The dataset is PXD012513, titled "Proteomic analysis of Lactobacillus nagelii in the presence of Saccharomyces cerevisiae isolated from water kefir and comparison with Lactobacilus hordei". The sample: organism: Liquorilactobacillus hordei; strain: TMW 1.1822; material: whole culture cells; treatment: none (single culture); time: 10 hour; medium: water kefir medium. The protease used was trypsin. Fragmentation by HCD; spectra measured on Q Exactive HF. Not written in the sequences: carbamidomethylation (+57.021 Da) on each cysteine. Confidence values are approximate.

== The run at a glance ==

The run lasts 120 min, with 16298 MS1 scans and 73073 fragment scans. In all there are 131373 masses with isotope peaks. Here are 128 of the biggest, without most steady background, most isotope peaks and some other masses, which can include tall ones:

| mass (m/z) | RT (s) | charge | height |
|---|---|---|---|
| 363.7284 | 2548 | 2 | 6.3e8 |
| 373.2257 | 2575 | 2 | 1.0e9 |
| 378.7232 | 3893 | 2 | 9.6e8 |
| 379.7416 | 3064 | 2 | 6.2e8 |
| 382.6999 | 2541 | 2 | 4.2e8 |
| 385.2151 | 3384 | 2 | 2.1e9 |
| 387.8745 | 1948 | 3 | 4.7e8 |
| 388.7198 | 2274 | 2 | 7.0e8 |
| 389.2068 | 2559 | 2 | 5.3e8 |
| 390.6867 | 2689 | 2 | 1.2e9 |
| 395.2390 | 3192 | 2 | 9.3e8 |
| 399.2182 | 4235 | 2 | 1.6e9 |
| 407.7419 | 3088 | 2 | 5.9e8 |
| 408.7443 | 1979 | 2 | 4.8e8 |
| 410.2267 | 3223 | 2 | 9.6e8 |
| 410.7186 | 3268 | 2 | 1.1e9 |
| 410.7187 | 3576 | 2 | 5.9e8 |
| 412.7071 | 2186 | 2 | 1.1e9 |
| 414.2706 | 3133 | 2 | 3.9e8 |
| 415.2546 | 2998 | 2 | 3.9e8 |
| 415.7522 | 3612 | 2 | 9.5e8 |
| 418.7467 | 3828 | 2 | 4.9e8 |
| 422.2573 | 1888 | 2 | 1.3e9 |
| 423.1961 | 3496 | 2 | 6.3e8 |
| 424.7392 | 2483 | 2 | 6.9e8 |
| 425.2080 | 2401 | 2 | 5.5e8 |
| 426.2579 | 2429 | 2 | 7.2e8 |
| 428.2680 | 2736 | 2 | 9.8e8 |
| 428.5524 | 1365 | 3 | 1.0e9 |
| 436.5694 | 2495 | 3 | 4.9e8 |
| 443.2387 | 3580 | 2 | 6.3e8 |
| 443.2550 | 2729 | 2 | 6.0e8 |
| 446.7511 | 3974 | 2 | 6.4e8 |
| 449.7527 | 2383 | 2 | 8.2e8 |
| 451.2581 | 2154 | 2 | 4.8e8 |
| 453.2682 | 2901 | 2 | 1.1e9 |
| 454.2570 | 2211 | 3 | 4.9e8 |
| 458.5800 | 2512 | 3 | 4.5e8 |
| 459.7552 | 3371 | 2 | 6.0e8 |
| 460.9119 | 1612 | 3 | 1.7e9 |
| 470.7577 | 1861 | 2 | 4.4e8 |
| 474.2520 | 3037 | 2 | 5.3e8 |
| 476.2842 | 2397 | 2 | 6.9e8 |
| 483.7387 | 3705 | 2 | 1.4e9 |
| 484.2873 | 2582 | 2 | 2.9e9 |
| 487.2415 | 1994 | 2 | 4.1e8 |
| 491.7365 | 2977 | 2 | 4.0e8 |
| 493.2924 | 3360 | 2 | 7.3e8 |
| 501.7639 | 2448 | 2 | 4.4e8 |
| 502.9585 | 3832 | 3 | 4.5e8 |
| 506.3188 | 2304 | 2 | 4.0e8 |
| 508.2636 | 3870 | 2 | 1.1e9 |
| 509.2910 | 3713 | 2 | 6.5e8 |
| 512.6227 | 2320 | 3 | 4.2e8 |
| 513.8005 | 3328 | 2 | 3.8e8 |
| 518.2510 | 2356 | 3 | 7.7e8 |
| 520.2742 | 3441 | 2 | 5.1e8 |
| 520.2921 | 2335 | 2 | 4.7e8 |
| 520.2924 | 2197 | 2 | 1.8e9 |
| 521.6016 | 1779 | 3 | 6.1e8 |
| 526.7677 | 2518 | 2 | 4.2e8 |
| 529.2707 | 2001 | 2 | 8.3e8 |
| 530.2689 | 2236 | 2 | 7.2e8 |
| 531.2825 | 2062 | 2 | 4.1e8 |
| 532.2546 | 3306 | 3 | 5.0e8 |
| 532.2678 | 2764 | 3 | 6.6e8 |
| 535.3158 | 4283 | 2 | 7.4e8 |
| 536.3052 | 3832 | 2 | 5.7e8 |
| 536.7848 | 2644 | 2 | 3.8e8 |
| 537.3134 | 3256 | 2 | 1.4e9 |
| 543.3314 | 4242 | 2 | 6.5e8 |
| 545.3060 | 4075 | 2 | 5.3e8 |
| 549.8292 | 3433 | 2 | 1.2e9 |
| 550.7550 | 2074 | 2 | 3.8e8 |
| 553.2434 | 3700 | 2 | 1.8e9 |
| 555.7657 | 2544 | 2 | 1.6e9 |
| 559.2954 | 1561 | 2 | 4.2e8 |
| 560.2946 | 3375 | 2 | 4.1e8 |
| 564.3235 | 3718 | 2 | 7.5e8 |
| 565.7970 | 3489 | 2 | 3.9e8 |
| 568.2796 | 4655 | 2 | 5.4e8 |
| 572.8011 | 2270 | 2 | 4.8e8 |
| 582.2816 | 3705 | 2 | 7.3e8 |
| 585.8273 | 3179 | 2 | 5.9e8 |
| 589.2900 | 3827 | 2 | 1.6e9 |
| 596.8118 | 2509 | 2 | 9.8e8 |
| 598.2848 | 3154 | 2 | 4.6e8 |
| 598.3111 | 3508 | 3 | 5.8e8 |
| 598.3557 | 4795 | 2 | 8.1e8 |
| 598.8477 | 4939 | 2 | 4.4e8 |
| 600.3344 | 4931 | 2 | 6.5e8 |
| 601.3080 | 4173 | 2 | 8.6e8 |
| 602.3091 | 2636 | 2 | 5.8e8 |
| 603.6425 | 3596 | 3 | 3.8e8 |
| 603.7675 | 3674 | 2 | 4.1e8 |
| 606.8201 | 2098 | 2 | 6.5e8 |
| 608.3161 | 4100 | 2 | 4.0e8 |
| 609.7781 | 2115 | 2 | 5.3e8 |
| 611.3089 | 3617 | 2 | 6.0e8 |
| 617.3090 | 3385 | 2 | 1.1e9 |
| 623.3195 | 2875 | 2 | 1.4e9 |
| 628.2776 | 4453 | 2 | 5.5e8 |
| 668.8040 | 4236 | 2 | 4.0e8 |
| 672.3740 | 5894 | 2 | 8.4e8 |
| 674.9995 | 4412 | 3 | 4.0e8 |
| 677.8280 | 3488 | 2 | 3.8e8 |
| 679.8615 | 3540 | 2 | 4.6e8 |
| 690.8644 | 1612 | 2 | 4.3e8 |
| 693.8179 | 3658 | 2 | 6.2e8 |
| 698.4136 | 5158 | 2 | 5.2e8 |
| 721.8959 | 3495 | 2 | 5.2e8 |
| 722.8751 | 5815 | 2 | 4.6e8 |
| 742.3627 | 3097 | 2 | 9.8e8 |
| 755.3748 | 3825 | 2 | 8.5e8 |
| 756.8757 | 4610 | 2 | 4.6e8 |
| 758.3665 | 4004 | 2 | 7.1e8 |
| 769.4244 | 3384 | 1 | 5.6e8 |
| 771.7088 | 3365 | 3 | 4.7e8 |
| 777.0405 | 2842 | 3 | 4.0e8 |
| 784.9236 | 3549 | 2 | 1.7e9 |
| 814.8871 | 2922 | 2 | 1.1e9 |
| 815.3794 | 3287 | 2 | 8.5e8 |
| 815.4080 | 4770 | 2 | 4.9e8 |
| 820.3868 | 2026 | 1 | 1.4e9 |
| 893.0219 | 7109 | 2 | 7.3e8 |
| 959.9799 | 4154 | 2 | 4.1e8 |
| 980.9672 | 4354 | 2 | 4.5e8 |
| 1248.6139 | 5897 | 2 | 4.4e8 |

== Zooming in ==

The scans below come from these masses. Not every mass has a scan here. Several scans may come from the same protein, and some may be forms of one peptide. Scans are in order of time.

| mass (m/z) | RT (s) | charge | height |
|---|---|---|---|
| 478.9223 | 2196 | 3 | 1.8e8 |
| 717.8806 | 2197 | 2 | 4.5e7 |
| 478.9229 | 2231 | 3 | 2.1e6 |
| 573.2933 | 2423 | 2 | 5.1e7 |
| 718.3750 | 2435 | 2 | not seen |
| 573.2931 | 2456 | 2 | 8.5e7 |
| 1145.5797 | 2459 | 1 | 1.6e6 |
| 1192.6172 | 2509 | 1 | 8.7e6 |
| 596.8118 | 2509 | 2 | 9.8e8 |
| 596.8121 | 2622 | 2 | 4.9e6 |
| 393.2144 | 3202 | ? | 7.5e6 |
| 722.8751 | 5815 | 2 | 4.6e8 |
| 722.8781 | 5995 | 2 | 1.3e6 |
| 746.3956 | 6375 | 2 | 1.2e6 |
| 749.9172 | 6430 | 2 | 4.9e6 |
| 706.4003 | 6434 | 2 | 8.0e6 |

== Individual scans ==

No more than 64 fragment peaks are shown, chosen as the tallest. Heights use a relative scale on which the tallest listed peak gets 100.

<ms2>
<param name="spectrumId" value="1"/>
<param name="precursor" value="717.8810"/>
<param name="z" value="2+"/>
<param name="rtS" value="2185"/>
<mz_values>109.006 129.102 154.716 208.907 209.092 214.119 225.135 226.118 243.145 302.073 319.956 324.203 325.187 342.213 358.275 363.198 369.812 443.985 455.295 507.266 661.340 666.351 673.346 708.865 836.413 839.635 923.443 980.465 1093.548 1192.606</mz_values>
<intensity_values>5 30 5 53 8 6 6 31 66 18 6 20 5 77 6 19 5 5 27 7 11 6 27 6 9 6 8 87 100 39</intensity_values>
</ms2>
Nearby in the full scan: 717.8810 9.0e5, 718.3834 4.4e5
Annotation: 225.135 b2-H2O; 226.118 b2-NH3; 243.145 b2; 324.203 b3-H2O; 325.187 b3-NH3; 342.213 b3; 363.198 y3; 455.295 b4; 836.413 y8; 923.443 y9; 980.465 y10; 1093.548 y11; 1192.606 y12
Matches:
* NKVIGSGTSLDTSR, high, 90%

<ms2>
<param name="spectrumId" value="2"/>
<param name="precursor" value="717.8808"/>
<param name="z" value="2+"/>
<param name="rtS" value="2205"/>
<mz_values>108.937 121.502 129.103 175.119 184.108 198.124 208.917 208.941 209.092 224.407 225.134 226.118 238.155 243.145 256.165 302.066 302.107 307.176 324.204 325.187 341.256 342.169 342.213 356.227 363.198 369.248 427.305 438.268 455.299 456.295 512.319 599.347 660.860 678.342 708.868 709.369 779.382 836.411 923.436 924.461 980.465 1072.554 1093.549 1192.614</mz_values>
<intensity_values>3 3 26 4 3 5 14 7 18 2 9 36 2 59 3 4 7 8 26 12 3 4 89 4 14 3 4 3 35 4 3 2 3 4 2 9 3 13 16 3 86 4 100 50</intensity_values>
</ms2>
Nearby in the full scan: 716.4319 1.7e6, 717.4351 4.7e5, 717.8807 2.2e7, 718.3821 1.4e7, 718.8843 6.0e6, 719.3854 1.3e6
The same precursor as scan 1 and at about the same time. The peaks in common include that scan's b3, b4, y3, y8, y9, y10, y11 and y12.
Annotation: 175.119 y1; 225.134 b2-H2O; 226.118 b2-NH3; 243.145 b2; 324.204 b3-H2O; 325.187 b3-NH3; 341.256 int(KVI); 342.213 b3; 363.198 y3; 427.305 a4; 438.268 b4-NH3; 455.299 b4; 512.319 b5; 599.347 b6; 660.860 y13++; 678.342 y6; 709.369 p-NH3++; 779.382 y7; 836.411 y8; 923.436 y9; 980.465 y10; 1072.554 b11; 1093.549 y11; 1192.614 y12
Matches:
* NKVIGSGTSLDTSR, very high, 99%

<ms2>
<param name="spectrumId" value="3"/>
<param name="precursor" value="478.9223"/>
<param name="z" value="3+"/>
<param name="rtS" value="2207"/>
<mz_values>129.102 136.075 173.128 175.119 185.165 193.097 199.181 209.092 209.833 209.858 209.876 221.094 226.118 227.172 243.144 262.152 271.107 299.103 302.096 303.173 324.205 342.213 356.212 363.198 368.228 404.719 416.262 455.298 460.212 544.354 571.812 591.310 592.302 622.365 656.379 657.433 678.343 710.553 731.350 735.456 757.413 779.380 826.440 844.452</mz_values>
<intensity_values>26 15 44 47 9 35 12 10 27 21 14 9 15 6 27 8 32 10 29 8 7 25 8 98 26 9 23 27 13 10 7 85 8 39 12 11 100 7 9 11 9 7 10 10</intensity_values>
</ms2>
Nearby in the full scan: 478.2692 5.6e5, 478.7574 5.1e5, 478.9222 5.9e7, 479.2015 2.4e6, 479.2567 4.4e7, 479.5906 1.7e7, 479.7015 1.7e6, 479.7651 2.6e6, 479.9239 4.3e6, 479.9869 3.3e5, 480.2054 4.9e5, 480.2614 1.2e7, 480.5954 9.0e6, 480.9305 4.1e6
Same neutral mass as scan 2, at another charge and at about the same time. Shared peaks include scan 2's b2, b3, b4, y1, y3, y6 and y7.
Annotation: 175.119 y1; 226.118 b2-NH3; 243.144 b2; 262.152 y2; 324.205 b3-H2O; 342.213 b3; 363.198 y3; 455.298 b4; 460.212 y4-H2O; 591.310 y5; 656.379 b7; 678.343 y6; 757.413 b8; 779.380 y7; 826.440 b9-H2O; 844.452 b9
Matches:
* NKVIGSGTSLDTSR, very high, 99%

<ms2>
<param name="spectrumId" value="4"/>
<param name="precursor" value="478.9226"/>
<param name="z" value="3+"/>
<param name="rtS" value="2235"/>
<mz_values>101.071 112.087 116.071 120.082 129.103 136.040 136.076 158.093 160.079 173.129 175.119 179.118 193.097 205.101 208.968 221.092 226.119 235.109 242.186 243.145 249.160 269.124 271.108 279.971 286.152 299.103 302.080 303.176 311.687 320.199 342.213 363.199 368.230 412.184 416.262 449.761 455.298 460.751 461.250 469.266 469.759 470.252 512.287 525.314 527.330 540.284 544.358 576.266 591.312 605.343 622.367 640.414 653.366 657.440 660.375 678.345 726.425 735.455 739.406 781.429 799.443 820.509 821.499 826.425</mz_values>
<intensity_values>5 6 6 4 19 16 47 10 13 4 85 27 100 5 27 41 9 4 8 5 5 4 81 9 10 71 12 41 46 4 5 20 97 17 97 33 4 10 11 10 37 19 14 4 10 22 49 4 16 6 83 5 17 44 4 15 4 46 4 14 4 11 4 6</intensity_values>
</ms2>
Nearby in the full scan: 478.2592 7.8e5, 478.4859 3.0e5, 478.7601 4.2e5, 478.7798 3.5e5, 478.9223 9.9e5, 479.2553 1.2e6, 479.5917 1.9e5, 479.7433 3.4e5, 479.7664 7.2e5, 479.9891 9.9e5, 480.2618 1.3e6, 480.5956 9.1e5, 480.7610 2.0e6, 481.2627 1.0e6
The same precursor as scan 3 and at about the same time. Shared peaks include that scan's b2, b3, b4, y1, y3, y5 and y6.
Annotation: 112.087 immonium R-NH3; 158.093 y1-NH3; 175.119 y1; 226.119 b2-NH3; 243.145 b2; 342.213 b3; 363.199 y3; 455.298 b4; 591.312 y5; 678.345 y6; 739.406 b8-H2O
Matches:
* NKVIGSGTSLDTSR, high, 90%

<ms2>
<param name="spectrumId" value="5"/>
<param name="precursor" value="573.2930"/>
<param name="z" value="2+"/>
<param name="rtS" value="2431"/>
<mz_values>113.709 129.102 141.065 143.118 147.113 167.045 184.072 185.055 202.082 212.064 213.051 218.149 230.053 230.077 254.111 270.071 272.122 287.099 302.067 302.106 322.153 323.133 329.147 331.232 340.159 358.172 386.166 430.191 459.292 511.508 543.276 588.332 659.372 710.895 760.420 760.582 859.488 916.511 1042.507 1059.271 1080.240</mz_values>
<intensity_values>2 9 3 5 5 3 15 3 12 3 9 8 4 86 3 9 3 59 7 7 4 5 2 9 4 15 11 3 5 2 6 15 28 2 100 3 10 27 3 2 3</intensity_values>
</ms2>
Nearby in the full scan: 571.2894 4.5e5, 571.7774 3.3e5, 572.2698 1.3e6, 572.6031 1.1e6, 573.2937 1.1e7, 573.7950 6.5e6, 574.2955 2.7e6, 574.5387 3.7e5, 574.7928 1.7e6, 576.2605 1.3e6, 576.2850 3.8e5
Annotation: 129.102 y1-H2O; 147.113 y1; 202.082 a2; 212.064 b2-H2O; 213.051 b2-NH3; 218.149 y2; 230.077 b2; 270.071 b3-NH3; 272.122 int(N[Deamidated]GV); 287.099 b3; 329.147 int(AEQ); 331.232 y3; 358.172 a4; 386.166 b4; 430.191 int(TAEQ); 459.292 y4; 588.332 y5; 659.372 y6; 760.420 y7; 859.488 y8; 916.511 y9
Matches:
* NN[Deamidated]GVTAEQLAK, moderate, 75%
* N[Deamidated]NGVTAEQLAK, very low, 25%
These differ only in where the modification sits.

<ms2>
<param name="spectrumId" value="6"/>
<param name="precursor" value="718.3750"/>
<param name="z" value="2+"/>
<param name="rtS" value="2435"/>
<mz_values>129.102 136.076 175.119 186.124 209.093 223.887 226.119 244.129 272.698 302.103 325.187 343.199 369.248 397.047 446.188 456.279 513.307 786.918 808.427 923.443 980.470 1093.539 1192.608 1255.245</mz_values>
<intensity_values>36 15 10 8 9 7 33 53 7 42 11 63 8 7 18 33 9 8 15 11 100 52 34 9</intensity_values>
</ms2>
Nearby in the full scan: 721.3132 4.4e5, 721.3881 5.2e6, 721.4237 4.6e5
Against scan 1, the neutral mass is about 0.99 Da heavier. Shared peaks include that scan's y9, y10, y11 and y12. Shifted by that mass: that scan's b2 to 244.129, b3 to 343.199, b4 to 456.279.
Annotation: 175.119 y1; 226.119 b2-H2O; 244.129 b2; 325.187 b3-H2O; 343.199 b3; 456.279 b4; 513.307 b5; 923.443 y9; 980.470 y10; 1093.539 y11; 1192.608 y12
Matches:
* N[Deamidated]KVIGSGTSLDTSR, high, 90%

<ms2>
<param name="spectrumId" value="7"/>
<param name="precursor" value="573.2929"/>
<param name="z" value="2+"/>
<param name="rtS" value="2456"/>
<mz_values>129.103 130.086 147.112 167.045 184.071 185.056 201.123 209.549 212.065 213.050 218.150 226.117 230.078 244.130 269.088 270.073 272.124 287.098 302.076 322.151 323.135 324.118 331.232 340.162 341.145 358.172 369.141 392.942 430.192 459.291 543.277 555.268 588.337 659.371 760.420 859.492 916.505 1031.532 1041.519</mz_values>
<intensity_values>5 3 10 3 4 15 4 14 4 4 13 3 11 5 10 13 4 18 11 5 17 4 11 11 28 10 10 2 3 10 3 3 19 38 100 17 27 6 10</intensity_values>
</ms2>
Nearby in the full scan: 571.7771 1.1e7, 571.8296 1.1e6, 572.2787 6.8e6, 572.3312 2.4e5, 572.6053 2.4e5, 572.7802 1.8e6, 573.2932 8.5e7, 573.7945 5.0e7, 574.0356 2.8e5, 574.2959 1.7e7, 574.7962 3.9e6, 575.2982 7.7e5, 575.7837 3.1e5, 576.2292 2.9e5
Annotation: 129.103 y1-H2O; 130.086 y1-NH3; 147.112 y1; 201.123 y2-NH3; 212.065 b2-H2O; 213.050 b2-NH3; 218.150 y2; 230.078 b2; 269.088 b3-H2O; 270.073 b3-NH3; 272.124 int(N[Deamidated]GV); 287.098 b3; 331.232 y3; 369.141 b4-NH3; 430.192 int(TAEQ); 459.291 y4; 588.337 y5; 659.371 y6; 760.420 y7; 859.492 y8; 916.505 y9; 1031.532 y10
Matches:
* NN[Deamidated]GVTAEQLAK, very high, 98%

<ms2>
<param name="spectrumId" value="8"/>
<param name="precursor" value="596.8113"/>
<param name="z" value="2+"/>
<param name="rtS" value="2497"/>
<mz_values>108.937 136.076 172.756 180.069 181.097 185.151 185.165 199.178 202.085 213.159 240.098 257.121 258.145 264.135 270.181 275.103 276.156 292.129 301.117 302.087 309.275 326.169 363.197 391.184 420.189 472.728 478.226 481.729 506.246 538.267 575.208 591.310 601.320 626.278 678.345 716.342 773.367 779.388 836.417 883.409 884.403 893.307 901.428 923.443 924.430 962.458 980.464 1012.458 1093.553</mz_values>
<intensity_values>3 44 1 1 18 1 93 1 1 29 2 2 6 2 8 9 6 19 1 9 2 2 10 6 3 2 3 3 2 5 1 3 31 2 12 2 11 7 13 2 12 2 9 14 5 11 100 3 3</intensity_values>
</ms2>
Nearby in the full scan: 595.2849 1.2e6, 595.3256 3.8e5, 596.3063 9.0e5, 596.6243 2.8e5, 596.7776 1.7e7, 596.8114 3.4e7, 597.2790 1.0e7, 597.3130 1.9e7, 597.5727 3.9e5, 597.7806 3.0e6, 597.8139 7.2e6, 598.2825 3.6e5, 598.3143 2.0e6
Compared with scan 3, the neutral mass is about 242.14 Da lighter. Recurring here: scan 3's y3, y5, y6 and y7. Moved by the same mass: that scan's b4 to 213.159 (b2 here).
Annotation: 185.165 a2; 213.159 b2; 258.145 int(IGS); 270.181 b3; 363.197 y3; 478.226 y4; 481.729 y10-H2O++; 538.267 y11-H2O++; 591.310 y5; 678.345 y6; 779.388 y7; 836.417 y8; 923.443 y9; 962.458 y10-H2O; 980.464 y10; 1093.553 y11
Matches:
* VIGSGTSLDTSR, very high, 99%
Probably mixed in: YQQGDPLDEK, charge 2, m/z 596.78; its peaks: 276.156 y2; 292.129 b2; 391.184 y3; 420.189 b3; 601.320 y5; 716.342 y6; 773.367 y7; 901.428 y8

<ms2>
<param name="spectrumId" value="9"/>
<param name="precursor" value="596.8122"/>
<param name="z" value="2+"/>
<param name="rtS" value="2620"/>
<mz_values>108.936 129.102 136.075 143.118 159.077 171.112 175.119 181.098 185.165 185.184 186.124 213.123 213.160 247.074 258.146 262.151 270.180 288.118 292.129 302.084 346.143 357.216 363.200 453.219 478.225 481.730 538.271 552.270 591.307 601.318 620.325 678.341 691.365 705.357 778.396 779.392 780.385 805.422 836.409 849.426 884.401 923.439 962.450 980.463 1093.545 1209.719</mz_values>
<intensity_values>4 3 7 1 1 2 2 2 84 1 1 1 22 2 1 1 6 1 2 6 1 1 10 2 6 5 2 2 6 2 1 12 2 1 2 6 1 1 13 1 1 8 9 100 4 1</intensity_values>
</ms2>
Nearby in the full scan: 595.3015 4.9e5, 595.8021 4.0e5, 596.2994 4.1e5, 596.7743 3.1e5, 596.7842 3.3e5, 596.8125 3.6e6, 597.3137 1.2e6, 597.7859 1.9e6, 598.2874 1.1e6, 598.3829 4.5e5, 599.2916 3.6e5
The same precursor as scan 8, but 2 min later. Recurring here: that scan's y4, y5, y6, y7, y8, y9, y10 and y11.
Annotation: 143.118 int(IG-CO); 159.077 int(GT); 171.112 int(IG); 175.119 y1; 185.165 a2; 213.160 b2; 258.146 int(IGS); 262.151 y2; 270.180 b3; 357.216 b4; 363.200 y3; 453.219 y9-H2O++; 478.225 y4; 481.730 y10-H2O++; 538.271 y11-H2O++; 591.307 y5; 678.341 y6; 779.392 y7; 836.409 y8; 923.439 y9; 962.450 y10-H2O; 980.463 y10; 1093.545 y11
Matches:
* VIGSGTSLDTSR, very high, 99%
Probably mixed in: MDVASASVESAK, charge 2, m/z 597.79; its peaks: 247.074 b2; 346.143 b3; 620.325 y6; 691.365 y7; 778.396 y8; 849.426 y9

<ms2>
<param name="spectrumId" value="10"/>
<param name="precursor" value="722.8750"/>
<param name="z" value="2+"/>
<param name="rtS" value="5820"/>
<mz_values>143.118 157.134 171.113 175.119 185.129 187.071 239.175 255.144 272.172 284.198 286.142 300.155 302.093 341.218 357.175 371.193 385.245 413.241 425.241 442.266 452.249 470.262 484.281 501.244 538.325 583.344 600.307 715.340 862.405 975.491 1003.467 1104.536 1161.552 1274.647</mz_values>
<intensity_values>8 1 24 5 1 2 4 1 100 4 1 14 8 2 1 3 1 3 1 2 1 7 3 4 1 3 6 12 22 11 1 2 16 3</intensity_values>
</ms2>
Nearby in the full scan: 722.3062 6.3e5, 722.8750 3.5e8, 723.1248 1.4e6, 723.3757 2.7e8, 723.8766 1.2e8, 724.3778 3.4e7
Annotation: 143.118 a2; 157.134 int(AL-CO); 171.113 b2; 175.119 y1; 185.129 int(AL); 187.071 int(GE); 255.144 y2-NH3; 272.172 y2; 284.198 b3; 300.155 int(LGE); 341.218 b4; 371.193 int(ALGE); 413.241 int(LGEL); 442.266 a5; 452.249 b5-H2O; 470.262 b5; 501.244 y4; 583.344 b6; 600.307 y5; 715.340 y6; 862.405 y7; 975.491 y8; 1104.536 y9; 1161.552 y10; 1274.647 y11
Matches:
* VALGELFDVNDPR, very high, 99%

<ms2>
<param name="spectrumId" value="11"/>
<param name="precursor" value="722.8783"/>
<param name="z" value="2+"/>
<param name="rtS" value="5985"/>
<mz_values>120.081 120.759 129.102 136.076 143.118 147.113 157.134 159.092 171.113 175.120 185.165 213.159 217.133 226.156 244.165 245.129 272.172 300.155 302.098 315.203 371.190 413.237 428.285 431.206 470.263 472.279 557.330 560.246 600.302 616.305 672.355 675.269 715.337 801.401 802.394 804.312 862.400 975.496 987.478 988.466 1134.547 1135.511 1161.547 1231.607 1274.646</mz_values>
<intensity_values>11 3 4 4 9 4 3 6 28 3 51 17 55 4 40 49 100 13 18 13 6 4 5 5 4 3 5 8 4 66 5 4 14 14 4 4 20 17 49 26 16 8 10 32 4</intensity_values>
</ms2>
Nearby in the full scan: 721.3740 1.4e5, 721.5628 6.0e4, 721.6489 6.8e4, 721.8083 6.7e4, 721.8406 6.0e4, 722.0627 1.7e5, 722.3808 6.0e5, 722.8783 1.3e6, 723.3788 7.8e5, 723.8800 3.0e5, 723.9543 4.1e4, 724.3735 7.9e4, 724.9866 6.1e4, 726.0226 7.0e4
Same precursor as scan 10, but 3 min later. The peaks in common include that scan's y1, y2, y5, y6, y7, y8, y10 and y11.
Annotation: 120.081 immonium F; 143.118 a2; 171.113 b2; 175.120 y1; 272.172 y2; 300.155 int(LGE); 413.237 int(LGEL); 470.263 b5; 600.302 y5; 715.337 y6; 862.400 y7; 975.496 y8; 1161.547 y10; 1274.646 y11
Matches:
* VALGELFDVNDPR, high, 95%
Probably mixed in: VIPFWEDEIAPK, charge 2, m/z 722.38; its peaks: 147.113 y1; 213.159 b2; 244.165 y2; 315.203 y3; 428.285 y4; 557.330 y5; 672.355 y6; 801.401 y7; 987.478 y8; 1134.547 y9; 1231.607 y10

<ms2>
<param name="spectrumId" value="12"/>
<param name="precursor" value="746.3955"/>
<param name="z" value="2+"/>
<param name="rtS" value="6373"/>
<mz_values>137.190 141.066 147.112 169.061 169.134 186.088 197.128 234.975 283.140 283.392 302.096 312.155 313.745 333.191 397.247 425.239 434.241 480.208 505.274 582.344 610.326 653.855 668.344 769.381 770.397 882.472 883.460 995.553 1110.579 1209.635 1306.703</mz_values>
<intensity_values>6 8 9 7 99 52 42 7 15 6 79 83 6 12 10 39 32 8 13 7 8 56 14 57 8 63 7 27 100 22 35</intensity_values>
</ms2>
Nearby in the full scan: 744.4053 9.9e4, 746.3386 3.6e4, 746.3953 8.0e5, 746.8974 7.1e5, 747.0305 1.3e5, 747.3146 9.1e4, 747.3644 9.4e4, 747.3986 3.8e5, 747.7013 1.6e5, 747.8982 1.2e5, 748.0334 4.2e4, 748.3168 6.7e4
Annotation: 147.112 y1; 169.061 b2-NH3; 169.134 int(PV-CO); 186.088 b2; 197.128 int(PV); 283.140 b3; 312.155 int(PVD); 333.191 y2; 425.239 int(PVDI); 434.241 y3; 480.208 b5-NH3; 505.274 y4; 610.326 b6; 653.855 y11++; 668.344 y5; 769.381 y6; 882.472 y7; 995.553 y8; 1110.579 y9; 1209.635 y10; 1306.703 y11
Matches:
* ANPVDILTYATWK, very high, 99%

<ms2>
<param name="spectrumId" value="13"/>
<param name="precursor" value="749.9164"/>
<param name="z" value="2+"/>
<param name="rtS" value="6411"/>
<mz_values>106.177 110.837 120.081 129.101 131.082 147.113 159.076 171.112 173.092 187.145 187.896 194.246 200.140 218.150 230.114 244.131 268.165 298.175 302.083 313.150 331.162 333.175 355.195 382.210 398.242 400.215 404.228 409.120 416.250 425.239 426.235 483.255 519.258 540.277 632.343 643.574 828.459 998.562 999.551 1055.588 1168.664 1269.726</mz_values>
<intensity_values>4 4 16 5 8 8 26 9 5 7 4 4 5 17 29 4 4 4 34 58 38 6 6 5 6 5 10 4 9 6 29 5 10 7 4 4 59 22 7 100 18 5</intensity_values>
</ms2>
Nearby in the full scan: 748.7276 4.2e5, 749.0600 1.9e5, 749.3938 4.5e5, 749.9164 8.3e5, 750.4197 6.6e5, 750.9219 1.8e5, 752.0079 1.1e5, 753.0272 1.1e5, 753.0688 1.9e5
Annotation: 129.101 y1-H2O; 131.082 a2; 147.113 y1; 159.076 b2; 171.112 int(IG); 173.092 int(AT); 200.140 y2-H2O; 218.150 y2; 230.114 b3; 244.131 int(AAT); 268.165 int(GLP); 313.150 b4-H2O; 331.162 b4; 404.228 y3; 425.239 int(PVLD); 426.235 b5-H2O; 483.255 b6-H2O; 519.258 y4; 540.277 b7-H2O; 632.343 y5; 828.459 y7; 998.562 y9; 1055.588 y10; 1168.664 y11; 1269.726 y12
Matches:
* SAATIGGLPVLDWAK, very high, 99%

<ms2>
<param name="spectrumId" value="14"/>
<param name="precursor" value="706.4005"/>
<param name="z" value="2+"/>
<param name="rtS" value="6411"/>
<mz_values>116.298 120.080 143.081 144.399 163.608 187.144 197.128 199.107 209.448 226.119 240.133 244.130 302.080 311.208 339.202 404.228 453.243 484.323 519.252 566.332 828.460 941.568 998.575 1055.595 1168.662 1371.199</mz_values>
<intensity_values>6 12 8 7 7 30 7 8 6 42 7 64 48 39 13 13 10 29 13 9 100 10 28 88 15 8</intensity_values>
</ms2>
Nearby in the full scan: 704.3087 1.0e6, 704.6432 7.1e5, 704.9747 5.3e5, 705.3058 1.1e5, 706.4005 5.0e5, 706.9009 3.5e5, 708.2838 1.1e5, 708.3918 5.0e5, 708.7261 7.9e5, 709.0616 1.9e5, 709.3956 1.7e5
Relative to scan 13, this peptide measures about 87.03 Da lighter. The peaks in common include that scan's y3, y4, y7, y9, y10 and y11. Moved by the same mass: that scan's b3 to 143.081 (b2 here), b4 to 244.130 (b3 here).
Annotation: 143.081 b2; 197.128 int(PV); 226.119 b3-H2O; 244.130 b3; 339.202 b4-H2O; 404.228 y3; 453.243 b6-H2O; 519.252 y4; 566.332 b7-H2O; 828.460 y7; 998.575 y9; 1055.595 y10; 1168.662 y11
Matches:
* AATIGGLPVLDWAK, very high, 99%

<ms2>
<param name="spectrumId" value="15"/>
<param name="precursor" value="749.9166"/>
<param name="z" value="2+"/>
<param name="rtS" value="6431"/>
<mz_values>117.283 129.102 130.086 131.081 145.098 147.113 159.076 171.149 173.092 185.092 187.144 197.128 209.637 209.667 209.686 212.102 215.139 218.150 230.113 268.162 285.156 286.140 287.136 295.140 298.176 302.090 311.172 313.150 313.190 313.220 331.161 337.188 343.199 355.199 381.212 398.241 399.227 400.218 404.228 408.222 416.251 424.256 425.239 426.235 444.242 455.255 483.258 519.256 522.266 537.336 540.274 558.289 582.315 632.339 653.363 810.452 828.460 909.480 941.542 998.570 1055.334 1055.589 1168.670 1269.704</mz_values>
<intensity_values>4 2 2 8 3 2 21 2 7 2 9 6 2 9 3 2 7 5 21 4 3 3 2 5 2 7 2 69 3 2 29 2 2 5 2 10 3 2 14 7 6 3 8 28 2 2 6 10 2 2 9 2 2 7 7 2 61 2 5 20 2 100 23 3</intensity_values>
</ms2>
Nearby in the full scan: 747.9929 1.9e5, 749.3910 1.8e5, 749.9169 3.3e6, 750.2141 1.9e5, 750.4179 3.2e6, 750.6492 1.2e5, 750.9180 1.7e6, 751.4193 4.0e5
The same precursor as scan 13 and at about the same time. Recurring here: scan 13's y2, y3, y4, y5, y7, y9, y10 and y11.
Annotation: 129.102 y1-H2O; 130.086 y1-NH3; 131.081 a2; 145.098 int(AT-CO); 147.113 y1; 159.076 b2; 173.092 int(AT); 187.144 int(TI-CO); 197.128 int(PV); 212.102 b3-H2O; 215.139 int(TI); 218.150 y2; 230.113 b3; 313.150 b4-H2O; 331.161 b4; 343.199 int(ATIG); 404.228 y3; 416.251 a5; 425.239 int(PVLD); 426.235 b5-H2O; 444.242 b5; 483.258 b6-H2O; 519.256 y4; 540.274 b7-H2O; 558.289 b7; 632.339 y5; 653.363 b8-H2O; 810.452 y7-H2O; 828.460 y7; 941.542 y8; 998.570 y9; 1055.589 y10; 1168.670 y11
Matches:
* SAATIGGLPVLDWAK, very high, 99%

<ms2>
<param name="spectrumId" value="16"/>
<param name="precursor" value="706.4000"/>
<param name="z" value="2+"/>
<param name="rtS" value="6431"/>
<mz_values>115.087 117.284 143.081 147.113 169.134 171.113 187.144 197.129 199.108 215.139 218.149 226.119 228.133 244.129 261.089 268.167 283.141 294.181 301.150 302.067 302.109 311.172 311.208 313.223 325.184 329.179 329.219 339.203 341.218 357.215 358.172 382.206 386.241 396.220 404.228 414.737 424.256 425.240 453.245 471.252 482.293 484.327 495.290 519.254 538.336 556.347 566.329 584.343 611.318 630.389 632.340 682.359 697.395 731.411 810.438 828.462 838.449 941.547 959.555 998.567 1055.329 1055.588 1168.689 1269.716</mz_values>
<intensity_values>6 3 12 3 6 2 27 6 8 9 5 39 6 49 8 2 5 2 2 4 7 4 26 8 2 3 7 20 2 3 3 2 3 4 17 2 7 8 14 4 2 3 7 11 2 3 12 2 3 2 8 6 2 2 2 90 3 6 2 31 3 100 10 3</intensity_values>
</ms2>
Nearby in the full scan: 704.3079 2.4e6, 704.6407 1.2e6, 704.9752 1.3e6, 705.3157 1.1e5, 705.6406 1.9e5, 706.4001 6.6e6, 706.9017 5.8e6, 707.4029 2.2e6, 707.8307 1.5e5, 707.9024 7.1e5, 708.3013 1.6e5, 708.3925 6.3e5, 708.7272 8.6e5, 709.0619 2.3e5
Same precursor as scan 14 and at about the same time. The peaks in common include that scan's b2, b3, y3, y4, y7, y9 and y10.
Annotation: 115.087 a2; 143.081 b2; 147.113 y1; 169.134 int(PV-CO); 171.113 int(IG); 187.144 int(TI-CO); 197.129 int(PV); 215.139 int(TI); 218.149 y2; 226.119 b3-H2O; 228.133 int(IGG); 244.129 b3; 268.167 int(GLP); 325.184 int(GGLP); 329.179 int(TIGG); 329.219 a4; 339.203 b4-H2O; 341.218 int(IGGL); 357.215 b4; 396.220 b5-H2O; 404.228 y3; 414.737 y7++; 425.240 int(PVLD); 453.245 b6-H2O; 471.252 b6; 519.254 y4; 556.347 a7; 566.329 b7-H2O; 584.343 b7; 611.318 int(PVLDW); 632.340 y5; 682.359 int(PVLDWA); 697.395 p-H2O++; 731.411 y6; 810.438 y7-H2O; 828.462 y7; 941.547 y8; 998.567 y9; 1055.588 y10; 1168.689 y11; 1269.716 y12
Matches:
* AATIGGLPVLDWAK, very high, 99%

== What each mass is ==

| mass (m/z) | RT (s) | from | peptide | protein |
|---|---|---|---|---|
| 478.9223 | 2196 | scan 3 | NKVIGSGTSLDTSR | ldh |
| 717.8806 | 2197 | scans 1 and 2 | NKVIGSGTSLDTSR | ldh |
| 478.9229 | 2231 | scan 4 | NKVIGSGTSLDTSR | ldh |
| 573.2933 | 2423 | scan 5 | NN[Deamidated]GVTAEQLAK (site uncertain) | ldh |
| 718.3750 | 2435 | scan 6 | N[Deamidated]KVIGSGTSLDTSR | ldh |
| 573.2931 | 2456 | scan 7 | NN[Deamidated]GVTAEQLAK | ldh |
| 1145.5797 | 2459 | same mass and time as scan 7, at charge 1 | NN[Deamidated]GVTAEQLAK | ldh |
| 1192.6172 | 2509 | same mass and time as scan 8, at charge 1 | VIGSGTSLDTSR | ldh |
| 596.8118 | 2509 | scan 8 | VIGSGTSLDTSR | ldh |
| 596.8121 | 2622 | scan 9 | VIGSGTSLDTSR | ldh |
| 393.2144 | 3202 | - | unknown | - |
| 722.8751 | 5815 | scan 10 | VALGELFDVNDPR | ldh |
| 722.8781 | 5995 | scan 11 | VALGELFDVNDPR | ldh |
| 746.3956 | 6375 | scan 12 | ANPVDILTYATWK | ldh |
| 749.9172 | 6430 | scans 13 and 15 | SAATIGGLPVLDWAK | ldh |
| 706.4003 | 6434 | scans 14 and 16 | AATIGGLPVLDWAK | ldh |

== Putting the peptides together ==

- Scans 1, 2, 3, 4, 5, 6, 7, 8, 9, 10, 11, 12, 13, 14, 15 and 16: 7 peptides of L-lactate dehydrogenase (ldh, A0A3Q8CCF5, Liquorilactobacillus hordei). These scans cover residues 123-135, 142-155, 158-170 and 189-214 of its 320 residues.